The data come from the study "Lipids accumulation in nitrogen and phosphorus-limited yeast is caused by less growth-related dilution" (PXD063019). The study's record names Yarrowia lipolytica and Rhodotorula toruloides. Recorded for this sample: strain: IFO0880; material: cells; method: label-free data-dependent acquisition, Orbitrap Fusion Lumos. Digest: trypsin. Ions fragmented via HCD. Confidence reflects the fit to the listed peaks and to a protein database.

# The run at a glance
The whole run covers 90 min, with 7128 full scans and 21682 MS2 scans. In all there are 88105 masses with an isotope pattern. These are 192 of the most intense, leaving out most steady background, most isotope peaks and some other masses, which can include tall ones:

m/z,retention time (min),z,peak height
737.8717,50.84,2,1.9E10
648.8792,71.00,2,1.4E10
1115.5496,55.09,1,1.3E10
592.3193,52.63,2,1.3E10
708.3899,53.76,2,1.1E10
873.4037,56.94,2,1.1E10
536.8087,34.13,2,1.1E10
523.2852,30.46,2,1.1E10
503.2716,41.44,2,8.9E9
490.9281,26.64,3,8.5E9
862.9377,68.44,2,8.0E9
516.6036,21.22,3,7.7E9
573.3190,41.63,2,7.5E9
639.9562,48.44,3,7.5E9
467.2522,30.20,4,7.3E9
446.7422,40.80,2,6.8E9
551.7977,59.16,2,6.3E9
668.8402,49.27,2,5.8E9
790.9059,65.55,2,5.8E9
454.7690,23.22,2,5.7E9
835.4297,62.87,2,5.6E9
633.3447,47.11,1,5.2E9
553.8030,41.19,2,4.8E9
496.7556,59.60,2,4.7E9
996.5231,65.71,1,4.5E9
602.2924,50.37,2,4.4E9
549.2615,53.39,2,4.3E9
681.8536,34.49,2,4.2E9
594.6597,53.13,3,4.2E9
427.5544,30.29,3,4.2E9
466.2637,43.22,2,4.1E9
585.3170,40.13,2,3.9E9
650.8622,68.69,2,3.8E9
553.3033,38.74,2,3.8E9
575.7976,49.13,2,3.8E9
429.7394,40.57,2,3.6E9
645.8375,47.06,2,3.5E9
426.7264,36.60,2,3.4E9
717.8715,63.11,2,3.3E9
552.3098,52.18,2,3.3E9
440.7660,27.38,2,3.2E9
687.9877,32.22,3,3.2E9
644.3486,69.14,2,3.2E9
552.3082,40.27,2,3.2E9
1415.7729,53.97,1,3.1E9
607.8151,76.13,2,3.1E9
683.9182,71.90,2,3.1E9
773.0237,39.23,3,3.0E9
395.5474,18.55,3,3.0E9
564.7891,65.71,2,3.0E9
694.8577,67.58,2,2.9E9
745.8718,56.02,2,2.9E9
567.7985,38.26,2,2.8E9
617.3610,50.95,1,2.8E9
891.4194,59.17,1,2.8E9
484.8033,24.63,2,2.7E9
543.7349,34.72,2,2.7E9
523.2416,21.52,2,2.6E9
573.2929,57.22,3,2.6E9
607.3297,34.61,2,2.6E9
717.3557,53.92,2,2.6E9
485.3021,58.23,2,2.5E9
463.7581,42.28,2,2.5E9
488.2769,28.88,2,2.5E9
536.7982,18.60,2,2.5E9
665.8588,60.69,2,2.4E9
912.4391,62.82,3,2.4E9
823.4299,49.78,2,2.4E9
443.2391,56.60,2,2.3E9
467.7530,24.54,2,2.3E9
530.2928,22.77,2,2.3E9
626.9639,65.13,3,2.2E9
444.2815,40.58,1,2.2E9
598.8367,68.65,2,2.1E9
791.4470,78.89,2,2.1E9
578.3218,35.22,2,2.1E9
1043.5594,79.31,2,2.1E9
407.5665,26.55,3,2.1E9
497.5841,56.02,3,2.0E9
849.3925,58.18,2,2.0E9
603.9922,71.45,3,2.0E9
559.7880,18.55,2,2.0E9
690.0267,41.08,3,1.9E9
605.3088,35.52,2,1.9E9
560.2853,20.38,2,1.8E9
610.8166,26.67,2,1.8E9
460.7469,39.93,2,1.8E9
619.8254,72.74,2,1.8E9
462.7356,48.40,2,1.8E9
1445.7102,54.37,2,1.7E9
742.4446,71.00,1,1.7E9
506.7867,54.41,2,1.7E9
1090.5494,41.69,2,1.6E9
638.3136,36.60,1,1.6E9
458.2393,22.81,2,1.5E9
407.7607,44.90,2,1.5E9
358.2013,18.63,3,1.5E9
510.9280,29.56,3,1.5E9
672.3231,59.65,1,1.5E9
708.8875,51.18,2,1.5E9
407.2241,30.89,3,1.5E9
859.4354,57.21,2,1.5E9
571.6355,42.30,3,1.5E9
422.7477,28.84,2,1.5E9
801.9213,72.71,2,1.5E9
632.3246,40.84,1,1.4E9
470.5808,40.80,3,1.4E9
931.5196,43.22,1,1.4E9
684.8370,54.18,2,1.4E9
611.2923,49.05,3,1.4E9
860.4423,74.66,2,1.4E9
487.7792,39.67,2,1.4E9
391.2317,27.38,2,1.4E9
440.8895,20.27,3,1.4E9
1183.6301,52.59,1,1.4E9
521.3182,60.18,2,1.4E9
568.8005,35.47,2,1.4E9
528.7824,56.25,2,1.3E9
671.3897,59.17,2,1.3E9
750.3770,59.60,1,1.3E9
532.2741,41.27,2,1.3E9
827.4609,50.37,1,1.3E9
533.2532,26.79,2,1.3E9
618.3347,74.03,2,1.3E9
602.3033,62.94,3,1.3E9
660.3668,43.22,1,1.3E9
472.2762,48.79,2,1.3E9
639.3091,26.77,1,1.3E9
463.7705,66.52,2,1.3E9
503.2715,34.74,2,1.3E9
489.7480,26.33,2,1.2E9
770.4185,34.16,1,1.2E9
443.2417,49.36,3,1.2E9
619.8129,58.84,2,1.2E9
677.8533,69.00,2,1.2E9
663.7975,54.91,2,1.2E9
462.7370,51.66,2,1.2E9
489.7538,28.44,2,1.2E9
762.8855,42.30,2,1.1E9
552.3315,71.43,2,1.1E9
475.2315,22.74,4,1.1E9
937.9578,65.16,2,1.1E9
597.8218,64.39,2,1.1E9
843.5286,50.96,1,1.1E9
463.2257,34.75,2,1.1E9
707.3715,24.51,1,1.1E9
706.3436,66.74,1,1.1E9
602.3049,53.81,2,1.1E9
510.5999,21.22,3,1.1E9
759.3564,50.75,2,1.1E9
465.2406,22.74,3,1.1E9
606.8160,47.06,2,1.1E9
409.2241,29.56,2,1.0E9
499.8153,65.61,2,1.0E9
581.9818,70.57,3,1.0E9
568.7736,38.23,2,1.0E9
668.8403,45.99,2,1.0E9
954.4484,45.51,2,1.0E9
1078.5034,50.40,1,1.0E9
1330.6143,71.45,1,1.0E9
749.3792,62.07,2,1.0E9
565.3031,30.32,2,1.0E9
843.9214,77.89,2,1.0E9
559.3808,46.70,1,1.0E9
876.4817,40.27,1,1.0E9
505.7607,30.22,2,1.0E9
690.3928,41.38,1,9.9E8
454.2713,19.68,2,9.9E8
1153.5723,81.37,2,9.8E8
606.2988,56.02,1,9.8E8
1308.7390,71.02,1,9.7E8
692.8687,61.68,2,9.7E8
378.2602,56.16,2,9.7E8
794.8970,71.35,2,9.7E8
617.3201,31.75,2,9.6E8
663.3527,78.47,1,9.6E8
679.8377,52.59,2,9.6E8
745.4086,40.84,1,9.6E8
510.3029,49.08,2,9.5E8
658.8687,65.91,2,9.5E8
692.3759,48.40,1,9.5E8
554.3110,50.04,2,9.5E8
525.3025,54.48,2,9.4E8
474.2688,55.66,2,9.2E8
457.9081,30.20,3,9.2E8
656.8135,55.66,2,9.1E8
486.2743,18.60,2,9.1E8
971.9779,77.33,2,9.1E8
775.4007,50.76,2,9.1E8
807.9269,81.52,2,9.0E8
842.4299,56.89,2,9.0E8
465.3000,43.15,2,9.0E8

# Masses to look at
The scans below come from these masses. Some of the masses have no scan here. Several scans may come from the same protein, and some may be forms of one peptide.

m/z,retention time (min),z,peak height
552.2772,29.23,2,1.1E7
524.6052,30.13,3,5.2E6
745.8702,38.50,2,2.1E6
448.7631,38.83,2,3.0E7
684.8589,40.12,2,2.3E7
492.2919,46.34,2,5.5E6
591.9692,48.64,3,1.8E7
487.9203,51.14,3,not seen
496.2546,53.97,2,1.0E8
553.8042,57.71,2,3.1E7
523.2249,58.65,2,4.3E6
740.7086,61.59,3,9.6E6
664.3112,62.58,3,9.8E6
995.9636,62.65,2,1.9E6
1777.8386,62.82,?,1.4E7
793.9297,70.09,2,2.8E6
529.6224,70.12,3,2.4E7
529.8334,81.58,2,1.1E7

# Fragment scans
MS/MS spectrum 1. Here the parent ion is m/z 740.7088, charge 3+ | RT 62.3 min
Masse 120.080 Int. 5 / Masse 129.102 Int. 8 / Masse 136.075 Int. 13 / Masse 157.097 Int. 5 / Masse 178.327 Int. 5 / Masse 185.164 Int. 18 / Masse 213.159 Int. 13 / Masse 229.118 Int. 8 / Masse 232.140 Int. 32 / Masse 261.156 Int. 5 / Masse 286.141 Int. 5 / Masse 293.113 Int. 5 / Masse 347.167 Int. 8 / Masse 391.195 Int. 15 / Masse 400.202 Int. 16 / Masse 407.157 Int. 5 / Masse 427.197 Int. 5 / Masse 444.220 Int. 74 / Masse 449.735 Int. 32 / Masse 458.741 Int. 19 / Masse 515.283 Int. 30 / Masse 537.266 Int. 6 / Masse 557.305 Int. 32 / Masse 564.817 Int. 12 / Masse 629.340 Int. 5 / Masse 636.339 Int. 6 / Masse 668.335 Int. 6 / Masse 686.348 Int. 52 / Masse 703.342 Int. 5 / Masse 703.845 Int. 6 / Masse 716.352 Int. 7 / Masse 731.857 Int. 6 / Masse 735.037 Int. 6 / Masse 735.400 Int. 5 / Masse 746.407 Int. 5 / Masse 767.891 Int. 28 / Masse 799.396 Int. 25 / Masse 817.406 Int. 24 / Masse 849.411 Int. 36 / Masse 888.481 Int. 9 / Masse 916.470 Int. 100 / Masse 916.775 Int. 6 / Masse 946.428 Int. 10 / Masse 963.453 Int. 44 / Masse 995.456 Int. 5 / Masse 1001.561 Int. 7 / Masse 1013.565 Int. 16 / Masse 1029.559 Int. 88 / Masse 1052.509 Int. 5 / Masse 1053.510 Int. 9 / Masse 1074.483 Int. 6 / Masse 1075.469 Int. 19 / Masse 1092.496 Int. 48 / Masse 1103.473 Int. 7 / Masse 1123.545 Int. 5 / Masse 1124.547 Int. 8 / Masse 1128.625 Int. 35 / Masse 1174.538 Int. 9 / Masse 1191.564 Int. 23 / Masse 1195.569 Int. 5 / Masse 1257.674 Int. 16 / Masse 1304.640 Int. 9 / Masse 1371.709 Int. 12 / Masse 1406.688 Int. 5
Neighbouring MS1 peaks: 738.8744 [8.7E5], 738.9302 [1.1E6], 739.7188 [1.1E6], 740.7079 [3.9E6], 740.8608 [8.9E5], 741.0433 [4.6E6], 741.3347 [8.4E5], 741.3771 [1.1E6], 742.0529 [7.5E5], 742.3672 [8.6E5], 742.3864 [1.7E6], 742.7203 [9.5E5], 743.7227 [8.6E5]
Interpreted peaks: [(232.14, "y2"), (347.17, "y3"), (444.22, "y4"), (557.31, "y5"), (686.35, "y6"), (849.41, "y7"), (963.45, "y8"), (1092.50, "y9"), (1191.56, "y10"), (1304.64, "y11"), (716.35, "b6"), (817.41, "b7"), (916.47, "b8"), (458.74, "b8(2+)"), (1029.56, "b9"), (515.28, "b9(2+)"), (1128.63, "b10"), (564.82, "b10(2+)"), (1257.67, "b11"), (629.34, "b11(2+)"), (1371.71, "b12"), (767.89, "b13(2+)"), (427.20, "y4-NH3"), (668.34, "y6-H2O"), (946.43, "y8-NH3"), (1074.48, "y9-H2O"), (1075.47, "y9-NH3"), (1174.54, "y10-NH3"), (799.40, "b7-H2O"), (400.20, "b7-H2O(2+)"), (449.74, "b8-H2O(2+)"), (888.48, "a8"), (1001.56, "a9"), (735.04, "precursor-NH3(3+)"), (185.16, "int VL-CO"), (213.16, "int VL"), (229.12, "int VE"), (293.11, "int YE"), (407.16, "int ENY"), (136.08, "imm(Y)")]
Potential peptides:
1) RLSEETTVLVENYELPDGR - 0.99

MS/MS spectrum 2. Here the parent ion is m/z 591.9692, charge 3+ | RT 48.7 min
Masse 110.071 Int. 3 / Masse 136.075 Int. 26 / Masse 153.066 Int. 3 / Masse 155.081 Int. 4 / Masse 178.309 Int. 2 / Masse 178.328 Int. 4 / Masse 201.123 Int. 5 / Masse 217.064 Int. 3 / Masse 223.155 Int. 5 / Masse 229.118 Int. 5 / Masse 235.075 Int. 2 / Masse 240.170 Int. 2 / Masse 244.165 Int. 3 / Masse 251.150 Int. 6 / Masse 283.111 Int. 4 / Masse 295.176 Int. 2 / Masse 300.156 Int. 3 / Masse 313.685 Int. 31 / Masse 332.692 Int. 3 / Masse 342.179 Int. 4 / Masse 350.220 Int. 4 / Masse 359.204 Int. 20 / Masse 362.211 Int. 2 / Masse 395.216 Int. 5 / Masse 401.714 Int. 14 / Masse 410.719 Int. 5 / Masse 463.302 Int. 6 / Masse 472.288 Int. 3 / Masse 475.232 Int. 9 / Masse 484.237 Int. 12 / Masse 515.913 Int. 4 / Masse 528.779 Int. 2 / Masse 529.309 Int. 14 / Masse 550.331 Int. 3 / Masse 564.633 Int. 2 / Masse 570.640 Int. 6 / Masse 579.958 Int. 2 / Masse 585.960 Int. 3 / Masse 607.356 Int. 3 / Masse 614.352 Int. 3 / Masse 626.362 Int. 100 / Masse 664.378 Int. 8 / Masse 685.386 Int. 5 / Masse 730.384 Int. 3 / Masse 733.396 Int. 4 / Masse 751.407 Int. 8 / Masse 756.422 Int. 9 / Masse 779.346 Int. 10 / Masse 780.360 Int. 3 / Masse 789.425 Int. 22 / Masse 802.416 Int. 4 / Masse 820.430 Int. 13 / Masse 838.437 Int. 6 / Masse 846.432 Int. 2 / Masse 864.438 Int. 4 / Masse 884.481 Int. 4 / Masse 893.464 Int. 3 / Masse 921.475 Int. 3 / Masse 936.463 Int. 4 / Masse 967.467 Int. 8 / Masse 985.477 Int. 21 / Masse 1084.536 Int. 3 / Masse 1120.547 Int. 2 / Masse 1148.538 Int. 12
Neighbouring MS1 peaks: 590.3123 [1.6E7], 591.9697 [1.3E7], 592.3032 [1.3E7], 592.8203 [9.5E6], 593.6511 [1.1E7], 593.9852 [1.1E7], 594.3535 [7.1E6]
Interpreted peaks: [(359.20, "y3"), (472.29, "y4"), (529.31, "y5"), (626.36, "y6"), (313.69, "y6(2+)"), (789.43, "y7"), (395.22, "y7(2+)"), (936.46, "y8"), (251.15, "b2"), (350.22, "b3"), (463.30, "b4"), (550.33, "b5"), (607.36, "b6"), (664.38, "b7"), (332.69, "b7(2+)"), (751.41, "b8"), (838.44, "b9"), (985.48, "b10"), (1148.54, "b11"), (342.18, "y3-NH3"), (295.18, "b6-H2O(2+)"), (733.40, "b8-H2O"), (820.43, "b9-H2O"), (410.72, "b9-H2O(2+)"), (921.48, "b10-CH4SO"), (967.47, "b10-H2O"), (484.24, "b10-H2O(2+)"), (1084.54, "b11-CH4SO"), (223.16, "a2"), (1120.55, "a11"), (570.64, "precursor-CH4SO(3+)"), (585.96, "precursor-H2O(3+)"), (155.08, "int PG"), (201.12, "int LS"), (217.06, "int SM[+15.9949]-H2O"), (235.08, "int SM[+15.9949]"), (110.07, "imm(H)"), (136.08, "imm(Y)")]
Potential peptides:
1) HIVLSGGSSM[+15.9949]YPGLPSR - 0.99

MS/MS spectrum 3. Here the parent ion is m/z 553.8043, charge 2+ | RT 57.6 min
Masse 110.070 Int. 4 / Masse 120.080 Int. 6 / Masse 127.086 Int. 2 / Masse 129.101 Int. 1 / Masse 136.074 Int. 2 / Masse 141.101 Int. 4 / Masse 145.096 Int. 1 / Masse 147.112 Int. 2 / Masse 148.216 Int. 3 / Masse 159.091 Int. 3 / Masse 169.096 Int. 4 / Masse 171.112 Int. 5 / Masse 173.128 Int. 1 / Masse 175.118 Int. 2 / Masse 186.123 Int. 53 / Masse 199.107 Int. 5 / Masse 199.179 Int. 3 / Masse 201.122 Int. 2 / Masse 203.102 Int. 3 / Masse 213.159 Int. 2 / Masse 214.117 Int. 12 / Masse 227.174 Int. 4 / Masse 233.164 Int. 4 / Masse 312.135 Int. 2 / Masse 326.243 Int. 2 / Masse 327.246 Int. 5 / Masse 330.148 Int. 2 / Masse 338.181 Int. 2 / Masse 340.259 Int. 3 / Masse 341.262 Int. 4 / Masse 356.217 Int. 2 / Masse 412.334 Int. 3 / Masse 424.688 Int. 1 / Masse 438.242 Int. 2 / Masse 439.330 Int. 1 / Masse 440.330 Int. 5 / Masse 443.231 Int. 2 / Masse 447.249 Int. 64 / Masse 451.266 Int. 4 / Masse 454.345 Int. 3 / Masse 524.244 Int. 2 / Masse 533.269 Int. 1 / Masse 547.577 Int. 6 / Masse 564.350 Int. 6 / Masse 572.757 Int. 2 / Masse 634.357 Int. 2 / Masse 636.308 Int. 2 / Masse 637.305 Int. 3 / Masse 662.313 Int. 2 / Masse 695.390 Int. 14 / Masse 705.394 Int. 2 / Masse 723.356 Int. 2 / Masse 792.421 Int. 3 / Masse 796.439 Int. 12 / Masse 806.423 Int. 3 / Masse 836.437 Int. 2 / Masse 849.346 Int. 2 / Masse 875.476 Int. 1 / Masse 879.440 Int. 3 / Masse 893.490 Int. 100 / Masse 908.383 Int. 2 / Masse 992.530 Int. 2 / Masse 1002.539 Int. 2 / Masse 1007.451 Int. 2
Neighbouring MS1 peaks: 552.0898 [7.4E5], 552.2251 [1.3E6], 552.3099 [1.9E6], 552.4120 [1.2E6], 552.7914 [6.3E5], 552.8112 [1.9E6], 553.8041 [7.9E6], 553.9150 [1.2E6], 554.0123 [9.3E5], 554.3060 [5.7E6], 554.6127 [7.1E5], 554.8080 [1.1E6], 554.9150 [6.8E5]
Interpreted peaks: [(175.12, "y1"), (338.18, "y2"), (451.27, "y3"), (564.35, "y4"), (695.39, "y5"), (796.44, "y6"), (893.49, "y7"), (447.25, "y7(2+)"), (214.12, "b2"), (875.48, "y7-H2O"), (438.24, "y7-H2O(2+)"), (186.12, "a2"), (171.11, "int PT-CO"), (199.11, "int PT"), (199.18, "int II-CO"), (227.17, "int II"), (312.14, "int PTM-H2O"), (330.15, "int PTM"), (443.23, "int PTMI"), (136.07, "imm(Y)")]
Potential peptides:
1) NVPTMIIYR - 0.65
2) NVPTMLIYR - 0.35
These differ only by I and L, which have the same mass.

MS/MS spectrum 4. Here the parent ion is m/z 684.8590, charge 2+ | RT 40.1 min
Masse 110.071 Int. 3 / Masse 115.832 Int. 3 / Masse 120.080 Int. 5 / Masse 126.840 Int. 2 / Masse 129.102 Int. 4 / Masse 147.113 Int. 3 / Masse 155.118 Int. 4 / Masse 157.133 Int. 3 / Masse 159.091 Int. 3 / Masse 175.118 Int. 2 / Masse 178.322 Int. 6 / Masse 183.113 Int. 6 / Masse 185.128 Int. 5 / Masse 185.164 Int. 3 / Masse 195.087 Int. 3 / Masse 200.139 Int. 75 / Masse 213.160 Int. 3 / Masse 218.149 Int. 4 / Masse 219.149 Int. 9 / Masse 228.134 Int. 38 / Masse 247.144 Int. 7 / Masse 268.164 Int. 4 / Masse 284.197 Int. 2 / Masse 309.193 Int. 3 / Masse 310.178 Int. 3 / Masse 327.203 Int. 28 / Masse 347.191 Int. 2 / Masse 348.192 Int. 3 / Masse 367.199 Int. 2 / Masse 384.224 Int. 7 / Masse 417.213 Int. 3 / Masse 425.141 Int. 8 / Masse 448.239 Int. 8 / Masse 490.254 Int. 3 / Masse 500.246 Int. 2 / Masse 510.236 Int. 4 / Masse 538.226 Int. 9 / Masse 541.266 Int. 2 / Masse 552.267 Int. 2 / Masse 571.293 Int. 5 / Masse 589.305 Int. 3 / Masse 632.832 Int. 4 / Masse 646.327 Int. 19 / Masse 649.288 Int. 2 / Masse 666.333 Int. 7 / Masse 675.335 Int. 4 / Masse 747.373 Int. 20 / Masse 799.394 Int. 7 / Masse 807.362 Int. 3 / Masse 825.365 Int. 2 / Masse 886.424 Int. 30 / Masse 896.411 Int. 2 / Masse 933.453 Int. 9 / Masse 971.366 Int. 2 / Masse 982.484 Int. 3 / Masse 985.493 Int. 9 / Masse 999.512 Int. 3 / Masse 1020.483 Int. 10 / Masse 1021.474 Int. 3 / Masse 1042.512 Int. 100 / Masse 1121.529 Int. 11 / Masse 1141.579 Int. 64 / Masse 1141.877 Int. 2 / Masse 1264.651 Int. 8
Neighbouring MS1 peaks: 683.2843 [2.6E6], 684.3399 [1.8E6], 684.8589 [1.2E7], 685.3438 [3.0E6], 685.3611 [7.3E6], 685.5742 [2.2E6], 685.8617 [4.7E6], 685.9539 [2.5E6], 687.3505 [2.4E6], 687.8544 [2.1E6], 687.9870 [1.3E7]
Interpreted peaks: no ion series assigned
Potential peptides: not identified

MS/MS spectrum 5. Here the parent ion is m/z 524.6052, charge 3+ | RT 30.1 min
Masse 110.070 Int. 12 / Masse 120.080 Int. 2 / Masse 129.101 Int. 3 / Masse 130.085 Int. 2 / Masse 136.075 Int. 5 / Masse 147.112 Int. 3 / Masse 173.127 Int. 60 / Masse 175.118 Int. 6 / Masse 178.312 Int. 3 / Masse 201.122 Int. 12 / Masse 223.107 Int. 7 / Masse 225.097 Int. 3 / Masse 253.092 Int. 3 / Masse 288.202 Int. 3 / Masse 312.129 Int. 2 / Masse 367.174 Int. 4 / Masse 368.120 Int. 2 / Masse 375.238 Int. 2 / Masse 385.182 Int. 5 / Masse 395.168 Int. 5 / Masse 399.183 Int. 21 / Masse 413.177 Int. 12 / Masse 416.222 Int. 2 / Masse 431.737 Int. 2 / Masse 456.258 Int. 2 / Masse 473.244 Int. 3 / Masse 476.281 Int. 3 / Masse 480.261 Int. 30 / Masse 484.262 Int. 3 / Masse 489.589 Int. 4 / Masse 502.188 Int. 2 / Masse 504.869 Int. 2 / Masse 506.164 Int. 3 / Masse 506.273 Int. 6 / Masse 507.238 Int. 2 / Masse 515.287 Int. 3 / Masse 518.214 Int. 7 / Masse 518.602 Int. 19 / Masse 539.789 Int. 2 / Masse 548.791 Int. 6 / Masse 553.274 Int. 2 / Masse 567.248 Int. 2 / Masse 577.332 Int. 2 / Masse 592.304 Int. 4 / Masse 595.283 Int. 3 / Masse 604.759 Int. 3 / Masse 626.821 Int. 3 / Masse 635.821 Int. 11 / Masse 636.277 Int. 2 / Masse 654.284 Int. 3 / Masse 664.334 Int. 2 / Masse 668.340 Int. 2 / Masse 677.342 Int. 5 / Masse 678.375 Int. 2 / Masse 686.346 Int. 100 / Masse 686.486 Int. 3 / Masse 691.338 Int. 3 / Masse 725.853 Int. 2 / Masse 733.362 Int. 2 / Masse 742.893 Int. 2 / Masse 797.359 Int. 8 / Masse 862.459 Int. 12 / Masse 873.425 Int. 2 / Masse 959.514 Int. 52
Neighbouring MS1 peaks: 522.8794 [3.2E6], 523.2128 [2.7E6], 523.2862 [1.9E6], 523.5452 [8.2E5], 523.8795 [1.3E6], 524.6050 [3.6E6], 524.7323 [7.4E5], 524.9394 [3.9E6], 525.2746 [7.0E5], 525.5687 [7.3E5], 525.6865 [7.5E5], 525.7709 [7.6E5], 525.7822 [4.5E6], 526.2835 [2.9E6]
Interpreted peaks: [(175.12, "y1"), (288.20, "y2"), (375.24, "y3"), (476.28, "y4"), (577.33, "y5"), (678.38, "y6"), (862.46, "y8"), (431.74, "y8(2+)"), (959.51, "y9"), (480.26, "y9(2+)"), (548.79, "y10(2+)"), (592.30, "y11(2+)"), (635.82, "y12(2+)"), (686.35, "y13(2+)"), (742.89, "y14(2+)"), (201.12, "b2"), (539.79, "y10-H2O(2+)"), (626.82, "y12-H2O(2+)"), (677.34, "y13-H2O(2+)"), (595.28, "b6-H2O"), (173.13, "a2"), (518.60, "precursor-H2O(3+)"), (225.10, "int SH"), (312.13, "int SSH"), (413.18, "int TSSH"), (110.07, "imm(H)")]
Potential peptides:
1) SLTSSHPPSTTTSLR - 0.99

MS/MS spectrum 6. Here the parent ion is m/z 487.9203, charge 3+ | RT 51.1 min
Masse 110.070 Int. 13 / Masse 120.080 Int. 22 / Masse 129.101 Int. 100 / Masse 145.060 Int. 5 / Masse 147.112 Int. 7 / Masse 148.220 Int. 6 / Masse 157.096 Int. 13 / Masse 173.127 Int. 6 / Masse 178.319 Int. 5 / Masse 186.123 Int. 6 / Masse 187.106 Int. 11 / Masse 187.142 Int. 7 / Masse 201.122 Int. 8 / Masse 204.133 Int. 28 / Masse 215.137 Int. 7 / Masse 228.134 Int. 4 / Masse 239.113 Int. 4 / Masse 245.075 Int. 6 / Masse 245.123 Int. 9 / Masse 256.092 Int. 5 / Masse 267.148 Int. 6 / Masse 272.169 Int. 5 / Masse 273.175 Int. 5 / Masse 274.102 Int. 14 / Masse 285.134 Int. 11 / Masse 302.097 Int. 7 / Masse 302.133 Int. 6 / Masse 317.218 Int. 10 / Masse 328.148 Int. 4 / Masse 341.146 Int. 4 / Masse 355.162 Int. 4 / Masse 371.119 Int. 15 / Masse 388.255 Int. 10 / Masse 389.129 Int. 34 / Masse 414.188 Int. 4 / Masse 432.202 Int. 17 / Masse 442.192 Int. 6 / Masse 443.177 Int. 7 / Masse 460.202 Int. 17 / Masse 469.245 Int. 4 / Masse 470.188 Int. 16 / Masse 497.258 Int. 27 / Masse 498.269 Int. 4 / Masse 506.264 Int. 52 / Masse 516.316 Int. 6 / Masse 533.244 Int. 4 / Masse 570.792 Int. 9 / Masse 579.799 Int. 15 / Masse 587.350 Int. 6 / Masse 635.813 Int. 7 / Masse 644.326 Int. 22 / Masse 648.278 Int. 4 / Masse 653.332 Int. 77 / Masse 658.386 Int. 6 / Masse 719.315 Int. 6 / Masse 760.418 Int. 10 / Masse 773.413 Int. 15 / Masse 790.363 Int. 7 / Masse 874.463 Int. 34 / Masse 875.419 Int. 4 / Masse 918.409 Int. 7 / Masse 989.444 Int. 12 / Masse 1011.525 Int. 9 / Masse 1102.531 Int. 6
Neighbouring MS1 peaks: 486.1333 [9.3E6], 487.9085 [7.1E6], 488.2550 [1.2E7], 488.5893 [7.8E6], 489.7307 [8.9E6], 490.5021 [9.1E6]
Interpreted peaks: [(147.11, "y1"), (204.13, "y2"), (317.22, "y3"), (388.26, "y4"), (516.32, "y5"), (587.35, "y6"), (658.39, "y7"), (773.41, "y8"), (874.46, "y9"), (1011.53, "y10"), (506.26, "y10(2+)"), (579.80, "y11(2+)"), (653.33, "y12(2+)"), (157.10, "b2"), (186.12, "y2-H2O"), (187.11, "y2-NH3"), (497.26, "y10-H2O(2+)"), (570.79, "y11-H2O(2+)"), (644.33, "y12-H2O(2+)"), (129.10, "a2"), (239.11, "int HT"), (285.13, "int FH"), (432.20, "int FFH"), (110.07, "imm(H)"), (120.08, "imm(F)")]
Potential peptides:
1) GVFFHTDAAQAIGK - 0.99

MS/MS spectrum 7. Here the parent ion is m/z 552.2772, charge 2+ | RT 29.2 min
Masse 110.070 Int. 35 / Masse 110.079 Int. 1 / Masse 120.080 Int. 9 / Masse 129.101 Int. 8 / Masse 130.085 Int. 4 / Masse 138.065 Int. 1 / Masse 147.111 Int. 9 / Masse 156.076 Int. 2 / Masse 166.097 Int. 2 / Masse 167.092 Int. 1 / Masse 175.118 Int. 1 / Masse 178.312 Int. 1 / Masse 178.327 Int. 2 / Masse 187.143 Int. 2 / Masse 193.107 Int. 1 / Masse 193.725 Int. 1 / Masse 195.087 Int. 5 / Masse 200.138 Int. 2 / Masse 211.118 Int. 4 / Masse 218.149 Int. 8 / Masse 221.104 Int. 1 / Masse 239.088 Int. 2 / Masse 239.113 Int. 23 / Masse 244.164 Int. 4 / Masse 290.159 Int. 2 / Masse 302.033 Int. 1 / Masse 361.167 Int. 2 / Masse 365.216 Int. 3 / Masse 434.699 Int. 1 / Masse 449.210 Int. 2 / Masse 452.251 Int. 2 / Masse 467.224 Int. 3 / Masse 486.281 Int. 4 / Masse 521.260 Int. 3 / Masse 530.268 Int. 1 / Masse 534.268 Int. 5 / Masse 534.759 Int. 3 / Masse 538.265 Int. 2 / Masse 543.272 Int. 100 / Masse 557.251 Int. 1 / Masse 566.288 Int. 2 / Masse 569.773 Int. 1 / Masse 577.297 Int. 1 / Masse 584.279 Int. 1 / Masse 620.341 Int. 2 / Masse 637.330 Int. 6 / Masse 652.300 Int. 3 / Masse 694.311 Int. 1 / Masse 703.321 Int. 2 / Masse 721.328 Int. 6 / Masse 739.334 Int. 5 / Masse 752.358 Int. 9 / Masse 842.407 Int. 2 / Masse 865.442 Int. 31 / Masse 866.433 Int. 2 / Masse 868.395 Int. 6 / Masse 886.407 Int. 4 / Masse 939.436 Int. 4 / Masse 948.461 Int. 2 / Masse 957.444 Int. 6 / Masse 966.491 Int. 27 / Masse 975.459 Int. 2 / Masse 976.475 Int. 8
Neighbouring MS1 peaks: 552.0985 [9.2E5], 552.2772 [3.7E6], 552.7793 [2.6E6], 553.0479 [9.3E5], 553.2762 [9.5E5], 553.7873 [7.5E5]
Interpreted peaks: [(147.11, "y1"), (218.15, "y2"), (365.22, "y3"), (452.25, "y4"), (566.29, "y5"), (637.33, "y6"), (752.36, "y7"), (865.44, "y8"), (966.49, "y9"), (239.11, "b2"), (467.22, "b4"), (538.27, "b5"), (652.30, "b6"), (739.33, "b7"), (886.41, "b8"), (957.44, "b9"), (129.10, "y1-H2O"), (130.09, "y1-NH3"), (200.14, "y2-H2O"), (948.46, "y9-H2O"), (221.10, "b2-H2O"), (449.21, "b4-H2O"), (721.33, "b7-H2O"), (361.17, "b7-H2O(2+)"), (868.40, "b8-H2O"), (434.70, "b8-H2O(2+)"), (939.44, "b9-H2O"), (211.12, "a2"), (543.27, "precursor-H2O(2+)"), (110.07, "imm(H)"), (120.08, "imm(F)")]
Potential peptides:
1) HTLDANSFAK - 0.99

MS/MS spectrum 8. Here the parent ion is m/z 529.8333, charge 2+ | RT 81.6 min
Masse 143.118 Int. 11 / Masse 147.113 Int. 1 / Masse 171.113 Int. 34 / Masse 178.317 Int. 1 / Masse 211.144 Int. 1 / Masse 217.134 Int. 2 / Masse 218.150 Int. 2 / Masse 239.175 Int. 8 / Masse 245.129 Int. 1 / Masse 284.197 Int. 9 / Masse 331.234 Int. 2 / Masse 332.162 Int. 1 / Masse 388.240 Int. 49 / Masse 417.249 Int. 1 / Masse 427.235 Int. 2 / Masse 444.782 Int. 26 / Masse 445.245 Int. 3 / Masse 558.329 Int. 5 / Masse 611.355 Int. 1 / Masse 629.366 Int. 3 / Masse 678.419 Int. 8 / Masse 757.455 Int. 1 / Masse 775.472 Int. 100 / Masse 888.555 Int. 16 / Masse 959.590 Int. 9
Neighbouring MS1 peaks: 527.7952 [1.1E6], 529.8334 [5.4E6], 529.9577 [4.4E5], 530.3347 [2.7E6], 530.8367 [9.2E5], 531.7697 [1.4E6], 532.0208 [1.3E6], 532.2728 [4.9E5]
Interpreted peaks: [(147.11, "y1"), (218.15, "y2"), (331.23, "y3"), (678.42, "y6"), (775.47, "y7"), (388.24, "y7(2+)"), (888.56, "y8"), (444.78, "y8(2+)"), (959.59, "y9"), (171.11, "b2"), (284.20, "b3"), (757.46, "y7-H2O"), (143.12, "a2"), (211.14, "int LP"), (217.13, "int PF-CO"), (245.13, "int PF"), (332.16, "int PFS"), (445.25, "int LPFS"), (558.33, "int PFSII"), (629.37, "int PFSIIA")]
Potential peptides:
1) VALPFSIIAK - 0.99

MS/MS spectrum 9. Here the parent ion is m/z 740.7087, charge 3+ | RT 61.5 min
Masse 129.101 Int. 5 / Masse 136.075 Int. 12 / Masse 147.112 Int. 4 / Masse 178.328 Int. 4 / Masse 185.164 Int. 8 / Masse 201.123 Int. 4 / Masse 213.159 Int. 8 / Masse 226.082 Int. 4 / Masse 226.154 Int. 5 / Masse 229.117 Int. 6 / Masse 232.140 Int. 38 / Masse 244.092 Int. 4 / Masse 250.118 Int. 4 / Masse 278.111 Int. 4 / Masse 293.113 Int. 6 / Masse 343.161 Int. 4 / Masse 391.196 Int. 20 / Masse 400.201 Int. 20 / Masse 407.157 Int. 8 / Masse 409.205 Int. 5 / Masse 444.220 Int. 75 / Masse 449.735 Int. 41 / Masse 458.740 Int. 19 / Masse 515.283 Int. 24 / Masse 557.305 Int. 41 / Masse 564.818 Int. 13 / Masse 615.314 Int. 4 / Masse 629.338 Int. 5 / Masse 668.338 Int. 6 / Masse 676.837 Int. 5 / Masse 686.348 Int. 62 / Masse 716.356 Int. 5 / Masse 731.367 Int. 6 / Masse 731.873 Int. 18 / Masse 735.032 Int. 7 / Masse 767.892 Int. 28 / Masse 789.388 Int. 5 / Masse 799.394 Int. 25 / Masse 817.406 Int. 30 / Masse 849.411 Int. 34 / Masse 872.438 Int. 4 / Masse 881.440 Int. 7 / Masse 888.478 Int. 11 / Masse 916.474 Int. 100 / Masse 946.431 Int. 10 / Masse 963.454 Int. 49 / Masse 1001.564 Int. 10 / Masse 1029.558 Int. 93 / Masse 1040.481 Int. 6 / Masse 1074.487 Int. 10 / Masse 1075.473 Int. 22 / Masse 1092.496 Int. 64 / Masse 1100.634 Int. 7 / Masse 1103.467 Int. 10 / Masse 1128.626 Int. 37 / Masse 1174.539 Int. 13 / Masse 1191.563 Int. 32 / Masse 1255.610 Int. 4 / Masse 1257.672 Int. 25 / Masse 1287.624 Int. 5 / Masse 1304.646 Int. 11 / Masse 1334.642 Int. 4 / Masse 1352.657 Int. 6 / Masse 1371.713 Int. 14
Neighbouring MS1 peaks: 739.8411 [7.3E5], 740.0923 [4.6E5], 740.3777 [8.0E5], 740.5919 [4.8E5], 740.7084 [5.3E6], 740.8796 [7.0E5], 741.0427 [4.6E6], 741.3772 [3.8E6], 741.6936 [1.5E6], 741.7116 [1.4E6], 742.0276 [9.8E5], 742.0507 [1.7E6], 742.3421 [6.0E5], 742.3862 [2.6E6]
The same precursor as scan 1. The peaks in common include scan 1's y4, y5, y6, y7, y8, y9, y10 and y11.
Interpreted peaks: [(232.14, "y2"), (444.22, "y4"), (557.31, "y5"), (686.35, "y6"), (849.41, "y7"), (963.45, "y8"), (1092.50, "y9"), (1191.56, "y10"), (1304.65, "y11"), (615.31, "b5"), (716.36, "b6"), (817.41, "b7"), (409.21, "b7(2+)"), (916.47, "b8"), (458.74, "b8(2+)"), (1029.56, "b9"), (515.28, "b9(2+)"), (1128.63, "b10"), (564.82, "b10(2+)"), (1257.67, "b11"), (629.34, "b11(2+)"), (1371.71, "b12"), (767.89, "b13(2+)"), (668.34, "y6-H2O"), (946.43, "y8-NH3"), (1074.49, "y9-H2O"), (1075.47, "y9-NH3"), (1174.54, "y10-NH3"), (1287.62, "y11-NH3"), (799.39, "b7-H2O"), (400.20, "b7-H2O(2+)"), (449.74, "b8-H2O(2+)"), (888.48, "a8"), (1001.56, "a9"), (1100.63, "a10"), (735.03, "precursor-NH3(3+)"), (185.16, "int VL-CO"), (201.12, "int LS"), (213.16, "int VL"), (226.08, "int EN-H2O"), (229.12, "int VE"), (244.09, "int EN"), (250.12, "int NY-CO"), (278.11, "int NY"), (293.11, "int YE"), (343.16, "int VEN"), (407.16, "int ENY"), (136.08, "imm(Y)")]
Potential peptides:
1) RLSEETTVLVENYELPDGR - 0.99

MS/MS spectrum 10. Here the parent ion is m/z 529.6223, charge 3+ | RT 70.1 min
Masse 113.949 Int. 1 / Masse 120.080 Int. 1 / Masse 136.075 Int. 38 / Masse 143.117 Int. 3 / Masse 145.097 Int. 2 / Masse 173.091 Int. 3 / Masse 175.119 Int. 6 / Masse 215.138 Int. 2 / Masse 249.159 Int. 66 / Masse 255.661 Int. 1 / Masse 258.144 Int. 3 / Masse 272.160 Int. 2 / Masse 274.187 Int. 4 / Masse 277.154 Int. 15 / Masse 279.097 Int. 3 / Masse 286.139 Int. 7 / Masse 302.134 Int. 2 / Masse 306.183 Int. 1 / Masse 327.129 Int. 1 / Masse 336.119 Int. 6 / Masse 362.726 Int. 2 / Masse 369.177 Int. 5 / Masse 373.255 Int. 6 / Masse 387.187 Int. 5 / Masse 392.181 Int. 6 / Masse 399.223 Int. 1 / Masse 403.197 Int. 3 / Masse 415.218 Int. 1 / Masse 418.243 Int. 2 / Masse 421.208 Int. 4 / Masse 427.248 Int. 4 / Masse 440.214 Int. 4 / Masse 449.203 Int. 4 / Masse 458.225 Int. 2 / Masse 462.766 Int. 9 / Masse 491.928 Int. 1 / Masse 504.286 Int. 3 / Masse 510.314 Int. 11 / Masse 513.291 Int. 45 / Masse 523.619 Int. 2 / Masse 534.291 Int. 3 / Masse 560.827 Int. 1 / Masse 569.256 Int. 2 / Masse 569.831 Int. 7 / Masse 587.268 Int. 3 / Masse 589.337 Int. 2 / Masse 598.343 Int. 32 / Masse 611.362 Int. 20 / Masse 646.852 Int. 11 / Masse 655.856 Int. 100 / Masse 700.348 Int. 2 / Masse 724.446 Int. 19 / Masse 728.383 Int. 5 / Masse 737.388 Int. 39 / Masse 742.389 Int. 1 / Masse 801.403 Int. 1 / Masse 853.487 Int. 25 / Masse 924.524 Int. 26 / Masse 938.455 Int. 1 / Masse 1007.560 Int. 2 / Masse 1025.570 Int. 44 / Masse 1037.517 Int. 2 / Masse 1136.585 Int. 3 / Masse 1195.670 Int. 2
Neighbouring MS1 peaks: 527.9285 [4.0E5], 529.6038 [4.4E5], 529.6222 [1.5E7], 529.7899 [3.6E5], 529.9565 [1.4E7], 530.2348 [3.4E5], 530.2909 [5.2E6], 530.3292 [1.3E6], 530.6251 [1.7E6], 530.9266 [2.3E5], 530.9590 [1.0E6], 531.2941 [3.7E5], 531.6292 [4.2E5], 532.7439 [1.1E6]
Interpreted peaks: [(175.12, "y1"), (274.19, "y2"), (373.26, "y3"), (510.31, "y4"), (255.66, "y4(2+)"), (611.36, "y5"), (306.18, "y5(2+)"), (724.45, "y6"), (362.73, "y6(2+)"), (853.49, "y7"), (427.25, "y7(2+)"), (924.52, "y8"), (462.77, "y8(2+)"), (1025.57, "y9"), (513.29, "y9(2+)"), (569.83, "y10(2+)"), (1195.67, "y11"), (598.34, "y11(2+)"), (655.86, "y12(2+)"), (737.39, "y13(2+)"), (491.93, "y13(3+)"), (277.15, "b2"), (392.18, "b3"), (449.20, "b4"), (418.24, "y7-H2O(2+)"), (1007.56, "y9-H2O"), (504.29, "y9-H2O(2+)"), (560.83, "y10-H2O(2+)"), (589.34, "y11-H2O(2+)"), (646.85, "y12-H2O(2+)"), (728.38, "y13-H2O(2+)"), (249.16, "a2"), (421.21, "a4"), (523.62, "precursor-H2O(3+)"), (145.10, "int TA-CO"), (173.09, "int TA"), (215.14, "int IT"), (272.16, "int GIT"), (279.10, "int YN[+0.9840]"), (286.14, "int N[+0.9840]GI"), (302.13, "int TAE"), (336.12, "int YN[+0.9840]G"), (387.19, "int N[+0.9840]GIT"), (415.22, "int ITAE"), (136.08, "imm(Y)")]
Potential peptides:
1) LYN[+0.9840]GITAELTHVVR - 0.99

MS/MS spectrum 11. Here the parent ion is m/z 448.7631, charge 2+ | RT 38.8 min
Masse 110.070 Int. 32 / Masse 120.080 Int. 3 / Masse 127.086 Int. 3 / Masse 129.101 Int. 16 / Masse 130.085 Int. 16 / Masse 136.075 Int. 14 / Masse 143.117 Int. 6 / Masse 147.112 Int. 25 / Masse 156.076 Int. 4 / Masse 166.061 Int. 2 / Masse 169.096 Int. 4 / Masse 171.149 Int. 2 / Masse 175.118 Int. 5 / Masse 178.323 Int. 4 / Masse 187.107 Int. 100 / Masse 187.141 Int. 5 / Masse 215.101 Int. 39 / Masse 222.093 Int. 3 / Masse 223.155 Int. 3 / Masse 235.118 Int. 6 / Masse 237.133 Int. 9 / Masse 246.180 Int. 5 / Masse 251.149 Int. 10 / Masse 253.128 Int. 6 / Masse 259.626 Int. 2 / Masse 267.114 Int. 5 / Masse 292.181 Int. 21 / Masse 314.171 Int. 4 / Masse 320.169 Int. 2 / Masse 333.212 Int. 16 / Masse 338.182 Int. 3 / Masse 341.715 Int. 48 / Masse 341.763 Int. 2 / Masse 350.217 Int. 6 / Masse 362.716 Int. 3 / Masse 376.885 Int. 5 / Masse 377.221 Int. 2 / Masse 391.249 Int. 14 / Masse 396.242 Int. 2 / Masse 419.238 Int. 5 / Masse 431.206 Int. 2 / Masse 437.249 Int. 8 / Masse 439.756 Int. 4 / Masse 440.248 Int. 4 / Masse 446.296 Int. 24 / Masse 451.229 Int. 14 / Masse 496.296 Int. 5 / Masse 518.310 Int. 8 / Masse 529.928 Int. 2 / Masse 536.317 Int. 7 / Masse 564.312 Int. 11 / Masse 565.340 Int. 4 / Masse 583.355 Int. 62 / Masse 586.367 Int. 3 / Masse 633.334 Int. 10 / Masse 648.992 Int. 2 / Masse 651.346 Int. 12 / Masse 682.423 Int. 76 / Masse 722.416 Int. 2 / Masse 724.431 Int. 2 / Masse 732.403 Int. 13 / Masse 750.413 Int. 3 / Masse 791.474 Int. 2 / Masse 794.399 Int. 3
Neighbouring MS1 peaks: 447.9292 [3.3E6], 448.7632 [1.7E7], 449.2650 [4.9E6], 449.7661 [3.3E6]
Interpreted peaks: [(147.11, "y1"), (246.18, "y2"), (333.21, "y3"), (446.30, "y4"), (251.15, "b2"), (451.23, "b4"), (564.31, "b5"), (651.35, "b6"), (750.41, "b7"), (129.10, "y1-H2O"), (130.09, "y1-NH3"), (633.33, "b6-H2O"), (732.40, "b7-H2O"), (223.16, "a2"), (536.32, "a5"), (722.42, "a7"), (439.76, "precursor-H2O(2+)"), (440.25, "precursor-NH3(2+)"), (314.17, "int LEA"), (110.07, "imm(H)")]
Potential peptides:
1) HLEALSVK - 0.98

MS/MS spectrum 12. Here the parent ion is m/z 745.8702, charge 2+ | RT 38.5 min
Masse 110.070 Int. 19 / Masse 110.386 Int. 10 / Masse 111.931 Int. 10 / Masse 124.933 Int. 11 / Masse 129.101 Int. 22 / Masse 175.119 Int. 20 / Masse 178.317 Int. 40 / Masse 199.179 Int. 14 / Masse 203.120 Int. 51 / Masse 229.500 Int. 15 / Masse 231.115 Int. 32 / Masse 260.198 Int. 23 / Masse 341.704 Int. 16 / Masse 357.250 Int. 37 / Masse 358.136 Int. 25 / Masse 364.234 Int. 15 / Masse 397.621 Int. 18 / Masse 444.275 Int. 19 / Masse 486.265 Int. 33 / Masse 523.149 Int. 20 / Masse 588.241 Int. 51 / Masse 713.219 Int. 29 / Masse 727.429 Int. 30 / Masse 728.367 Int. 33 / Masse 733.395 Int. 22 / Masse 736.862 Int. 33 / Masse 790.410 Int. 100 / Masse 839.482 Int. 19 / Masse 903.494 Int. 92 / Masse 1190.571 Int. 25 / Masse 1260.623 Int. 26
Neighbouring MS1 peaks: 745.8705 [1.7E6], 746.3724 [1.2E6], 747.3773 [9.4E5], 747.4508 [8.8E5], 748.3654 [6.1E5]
Interpreted peaks: [(260.20, "y2"), (357.25, "y3"), (733.40, "y6"), (790.41, "y7"), (903.49, "y8"), (1260.62, "y11"), (231.12, "b2"), (588.24, "b5"), (129.10, "y1-H2O"), (203.12, "a2"), (736.86, "precursor-H2O(2+)"), (358.14, "int NNE")]
Potential peptides:
1) MVNNEIGTM[+15.9949]QPIK - 0.99

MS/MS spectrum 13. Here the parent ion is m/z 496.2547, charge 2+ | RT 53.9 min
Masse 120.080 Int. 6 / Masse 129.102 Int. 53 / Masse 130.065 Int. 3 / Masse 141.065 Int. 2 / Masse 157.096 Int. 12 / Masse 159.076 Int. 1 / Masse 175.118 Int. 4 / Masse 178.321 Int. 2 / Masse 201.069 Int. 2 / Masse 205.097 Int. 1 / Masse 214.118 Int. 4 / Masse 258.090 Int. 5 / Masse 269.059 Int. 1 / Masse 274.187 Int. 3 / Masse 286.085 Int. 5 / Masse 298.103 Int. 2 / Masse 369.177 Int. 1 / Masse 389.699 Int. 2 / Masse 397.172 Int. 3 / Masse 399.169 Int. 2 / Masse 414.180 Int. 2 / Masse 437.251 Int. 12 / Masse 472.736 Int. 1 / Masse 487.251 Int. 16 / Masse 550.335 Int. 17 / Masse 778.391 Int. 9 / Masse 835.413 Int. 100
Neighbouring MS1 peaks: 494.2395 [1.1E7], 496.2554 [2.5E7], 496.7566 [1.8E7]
Interpreted peaks: [(175.12, "y1"), (274.19, "y2"), (437.25, "y3"), (550.34, "y4"), (778.39, "y5"), (389.70, "y5(2+)"), (835.41, "y6"), (157.10, "b2"), (214.12, "b3"), (129.10, "a2"), (487.25, "precursor-H2O(2+)"), (258.09, "int GC[+125.0477]-CO"), (286.09, "int GC[+125.0477]"), (399.17, "int GC[+125.0477]L")]
Potential peptides:
1) GVGC[+125.0477]LYVR - 0.99

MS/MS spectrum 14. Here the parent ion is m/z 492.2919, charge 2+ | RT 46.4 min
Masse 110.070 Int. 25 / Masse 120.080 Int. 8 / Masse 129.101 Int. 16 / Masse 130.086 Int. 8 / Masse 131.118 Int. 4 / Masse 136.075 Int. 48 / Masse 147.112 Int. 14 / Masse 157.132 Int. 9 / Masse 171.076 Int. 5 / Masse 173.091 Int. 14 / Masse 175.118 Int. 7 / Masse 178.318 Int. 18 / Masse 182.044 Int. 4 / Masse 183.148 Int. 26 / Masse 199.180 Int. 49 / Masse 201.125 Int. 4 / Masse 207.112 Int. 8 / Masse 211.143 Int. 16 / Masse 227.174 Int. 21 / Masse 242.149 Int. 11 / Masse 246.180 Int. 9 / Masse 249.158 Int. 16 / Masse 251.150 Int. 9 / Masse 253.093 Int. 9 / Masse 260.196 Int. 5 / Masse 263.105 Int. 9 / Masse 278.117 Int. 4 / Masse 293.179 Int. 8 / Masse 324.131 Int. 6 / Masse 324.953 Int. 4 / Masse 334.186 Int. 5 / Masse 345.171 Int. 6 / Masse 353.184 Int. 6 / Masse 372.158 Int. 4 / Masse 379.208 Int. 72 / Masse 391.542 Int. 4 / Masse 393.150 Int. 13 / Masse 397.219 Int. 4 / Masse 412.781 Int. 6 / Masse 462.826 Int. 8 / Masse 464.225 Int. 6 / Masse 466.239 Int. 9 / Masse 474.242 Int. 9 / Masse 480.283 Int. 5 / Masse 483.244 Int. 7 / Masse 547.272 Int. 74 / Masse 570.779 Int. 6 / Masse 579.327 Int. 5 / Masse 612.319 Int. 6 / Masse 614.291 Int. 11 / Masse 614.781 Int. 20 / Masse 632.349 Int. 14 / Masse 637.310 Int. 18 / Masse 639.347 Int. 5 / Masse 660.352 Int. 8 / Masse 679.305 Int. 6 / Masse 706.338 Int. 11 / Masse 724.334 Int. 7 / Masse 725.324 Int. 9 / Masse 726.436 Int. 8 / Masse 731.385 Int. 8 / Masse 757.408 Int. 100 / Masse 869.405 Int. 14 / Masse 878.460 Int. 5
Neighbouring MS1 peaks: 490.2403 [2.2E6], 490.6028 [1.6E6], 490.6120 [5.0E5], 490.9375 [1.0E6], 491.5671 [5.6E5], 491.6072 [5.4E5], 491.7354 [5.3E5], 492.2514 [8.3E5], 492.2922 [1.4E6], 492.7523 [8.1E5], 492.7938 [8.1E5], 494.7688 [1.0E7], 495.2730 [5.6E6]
Interpreted peaks: no ion series assigned
Potential peptides: none found

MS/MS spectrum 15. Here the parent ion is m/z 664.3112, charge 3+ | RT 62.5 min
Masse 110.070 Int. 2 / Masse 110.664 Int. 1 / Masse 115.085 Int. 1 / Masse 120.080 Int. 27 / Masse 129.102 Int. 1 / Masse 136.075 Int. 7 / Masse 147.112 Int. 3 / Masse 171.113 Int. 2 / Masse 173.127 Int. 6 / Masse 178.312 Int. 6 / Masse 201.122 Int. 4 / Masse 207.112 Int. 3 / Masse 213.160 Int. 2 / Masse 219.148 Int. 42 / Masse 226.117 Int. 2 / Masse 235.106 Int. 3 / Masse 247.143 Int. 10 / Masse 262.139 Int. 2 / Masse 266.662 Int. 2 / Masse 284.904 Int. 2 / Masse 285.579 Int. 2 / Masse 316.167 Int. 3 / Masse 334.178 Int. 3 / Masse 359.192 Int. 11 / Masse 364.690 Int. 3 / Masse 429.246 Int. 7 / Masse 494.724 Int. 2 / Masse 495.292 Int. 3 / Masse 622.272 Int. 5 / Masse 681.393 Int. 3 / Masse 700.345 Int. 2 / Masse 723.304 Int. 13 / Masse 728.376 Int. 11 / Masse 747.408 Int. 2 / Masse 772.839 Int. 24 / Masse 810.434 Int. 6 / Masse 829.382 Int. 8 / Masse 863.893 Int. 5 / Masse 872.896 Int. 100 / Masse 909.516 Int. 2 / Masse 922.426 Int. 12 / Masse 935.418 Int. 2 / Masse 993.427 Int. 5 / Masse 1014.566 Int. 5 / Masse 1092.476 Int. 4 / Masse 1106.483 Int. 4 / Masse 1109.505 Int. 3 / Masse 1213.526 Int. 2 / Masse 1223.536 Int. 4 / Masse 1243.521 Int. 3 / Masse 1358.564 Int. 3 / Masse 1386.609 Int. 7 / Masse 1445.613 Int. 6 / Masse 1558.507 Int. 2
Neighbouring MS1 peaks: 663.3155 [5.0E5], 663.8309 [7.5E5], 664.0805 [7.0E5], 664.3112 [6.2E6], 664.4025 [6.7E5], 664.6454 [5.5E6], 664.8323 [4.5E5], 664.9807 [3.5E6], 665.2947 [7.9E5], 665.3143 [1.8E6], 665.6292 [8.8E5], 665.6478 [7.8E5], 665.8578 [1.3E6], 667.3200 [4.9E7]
Interpreted peaks: [(147.11, "y1"), (262.14, "y2"), (359.19, "y3"), (1106.48, "y8"), (1243.52, "y9"), (622.27, "y9(2+)"), (1358.56, "y10"), (1445.61, "y11"), (723.30, "y11(2+)"), (772.84, "y12(2+)"), (829.38, "y13(2+)"), (872.90, "y14(2+)"), (922.43, "y15(2+)"), (247.14, "b2"), (334.18, "b3"), (129.10, "y1-H2O"), (863.89, "y14-H2O(2+)"), (316.17, "b3-H2O"), (429.25, "b4-H2O"), (219.15, "a2"), (173.13, "int SI-CO"), (201.12, "int SI"), (213.16, "int IV"), (110.07, "imm(H)"), (120.08, "imm(F)"), (136.08, "imm(Y)")]
Potential peptides:
1) FVSIVSDHC[+125.0477]IENYPDK - 0.99

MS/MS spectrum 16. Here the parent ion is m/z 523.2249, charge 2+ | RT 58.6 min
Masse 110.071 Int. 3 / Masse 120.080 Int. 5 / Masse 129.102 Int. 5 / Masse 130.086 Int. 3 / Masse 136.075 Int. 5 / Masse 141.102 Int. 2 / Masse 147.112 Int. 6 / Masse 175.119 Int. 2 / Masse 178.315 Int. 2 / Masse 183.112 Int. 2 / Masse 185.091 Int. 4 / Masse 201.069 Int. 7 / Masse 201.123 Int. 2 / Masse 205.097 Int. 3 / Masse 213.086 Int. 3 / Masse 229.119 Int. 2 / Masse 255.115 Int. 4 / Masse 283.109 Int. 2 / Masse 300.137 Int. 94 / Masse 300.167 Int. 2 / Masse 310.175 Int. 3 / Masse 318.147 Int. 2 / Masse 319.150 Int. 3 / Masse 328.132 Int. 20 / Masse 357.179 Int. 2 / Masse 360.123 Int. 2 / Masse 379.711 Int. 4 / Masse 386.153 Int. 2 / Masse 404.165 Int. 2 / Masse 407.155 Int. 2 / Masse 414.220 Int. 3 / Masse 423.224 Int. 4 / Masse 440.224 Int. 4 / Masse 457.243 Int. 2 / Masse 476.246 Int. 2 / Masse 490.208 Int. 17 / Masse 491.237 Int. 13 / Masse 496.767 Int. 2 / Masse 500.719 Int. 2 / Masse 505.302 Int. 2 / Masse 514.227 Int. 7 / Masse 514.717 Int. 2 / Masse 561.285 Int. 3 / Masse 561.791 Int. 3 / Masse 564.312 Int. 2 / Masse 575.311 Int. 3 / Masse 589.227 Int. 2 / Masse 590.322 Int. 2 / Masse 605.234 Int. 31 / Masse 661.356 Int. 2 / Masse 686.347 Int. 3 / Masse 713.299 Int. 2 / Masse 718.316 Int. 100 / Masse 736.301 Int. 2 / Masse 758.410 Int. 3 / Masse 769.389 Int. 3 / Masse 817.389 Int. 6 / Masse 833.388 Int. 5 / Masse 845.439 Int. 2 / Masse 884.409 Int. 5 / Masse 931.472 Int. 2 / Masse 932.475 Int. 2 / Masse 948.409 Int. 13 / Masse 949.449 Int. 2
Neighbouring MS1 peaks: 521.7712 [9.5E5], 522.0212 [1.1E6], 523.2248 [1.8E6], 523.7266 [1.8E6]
Interpreted peaks: [(175.12, "y1"), (490.21, "y3"), (605.23, "y4"), (718.32, "y5"), (817.39, "y6"), (328.13, "b2"), (386.15, "y2-NH3"), (201.07, "a1"), (300.14, "a2"), (201.12, "int LD-CO"), (229.12, "int LD")]
Potential peptides:
1) C[+125.0477]VLDSC[+125.0477]R - 0.99

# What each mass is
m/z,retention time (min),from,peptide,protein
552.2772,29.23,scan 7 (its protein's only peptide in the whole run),HTLDANSFAK,Mitochondrial outer membrane protein porin (A0A371C6S7) (rests on one peptide)
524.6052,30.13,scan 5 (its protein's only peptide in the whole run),SLTSSHPPSTTTSLR,WD40-repeat-containing domain protein (A0A0K3CFP0) (rests on one peptide)
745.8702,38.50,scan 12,MVNNEIGTM[+15.9949]QPIK,cysteine desulfurase (A0A0K3CHA4)
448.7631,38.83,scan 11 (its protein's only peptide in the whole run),HLEALSVK,RNA binding protein (A0A2T0A2D0) (rests on one peptide)
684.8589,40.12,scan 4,unknown,-
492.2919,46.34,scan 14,unknown,-
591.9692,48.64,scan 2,HIVLSGGSSM[+15.9949]YPGLPSR,Actin-related protein 2 (A0A0K3CMH8)
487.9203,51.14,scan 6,GVFFHTDAAQAIGK,cysteine desulfurase (A0A0K3CHA4)
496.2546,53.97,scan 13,GVGC[+125.0477]LYVR,cysteine desulfurase (A0A0K3CHA4)
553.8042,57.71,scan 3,NVPTMIIYR (I or L uncertain),BY PROTMAP: gi|647398343|emb|CDR42166.1| RHTO0S06e10528g1_1 [Rhodosporidium toruloides] (A0A0K3CCN0)
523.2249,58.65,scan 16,C[+125.0477]VLDSC[+125.0477]R,cysteine desulfurase (A0A0K3CHA4)
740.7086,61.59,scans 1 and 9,RLSEETTVLVENYELPDGR,Actin-related protein 2 (A0A0K3CMH8)
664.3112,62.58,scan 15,FVSIVSDHC[+125.0477]IENYPDK,BY PROTMAP: gi|647398343|emb|CDR42166.1| RHTO0S06e10528g1_1 [Rhodosporidium toruloides] (A0A0K3CCN0)
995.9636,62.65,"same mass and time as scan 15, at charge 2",FVSIVSDHC[+125.0477]IENYPDK,BY PROTMAP: gi|647398343|emb|CDR42166.1| RHTO0S06e10528g1_1 [Rhodosporidium toruloides] (A0A0K3CCN0)
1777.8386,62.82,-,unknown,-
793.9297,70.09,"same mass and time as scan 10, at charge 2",LYN[+0.9840]GITAELTHVVR,cysteine desulfurase (A0A0K3CHA4)
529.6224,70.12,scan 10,LYN[+0.9840]GITAELTHVVR,cysteine desulfurase (A0A0K3CHA4)
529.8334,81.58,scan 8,VALPFSIIAK,BY PROTMAP: gi|472582869|gb|EMS20540.1| 26S proteasome regulatory subunit N9 [Rhodosporidium toruloides NP11] gi|647402130|emb|CDR48438.1| RHTO0S17e03620g1_1 [Rhodosporidium toruloides] (A0A0K3CPD0)

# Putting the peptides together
- Scans 1, 2 and 9: 2 peptides of Actin-related protein 2 (FGENESH: predicted gene_11.37, A0A0K3CMH8). These scans cover residues 233-251 and 301-317 of its 394 residues.
- Scans 3 and 15: 2 peptides of BY PROTMAP: gi|647398343|emb|CDR42166.1| RHTO0S06e10528g1_1 [Rhodosporidium toruloides] (FGENESH: predicted gene_3.602, A0A0K3CCN0). These scans cover residues 150-174 of its 298 residues.
- Scans 6, 10, 12, 13 and 16: 5 peptides of cysteine desulfurase (FGENESH: predicted gene_4.213, A0A0K3CHA4). These scans cover residues 225-231, 271-283, 294-307, 332-339 and 397-410 of its 524 residues.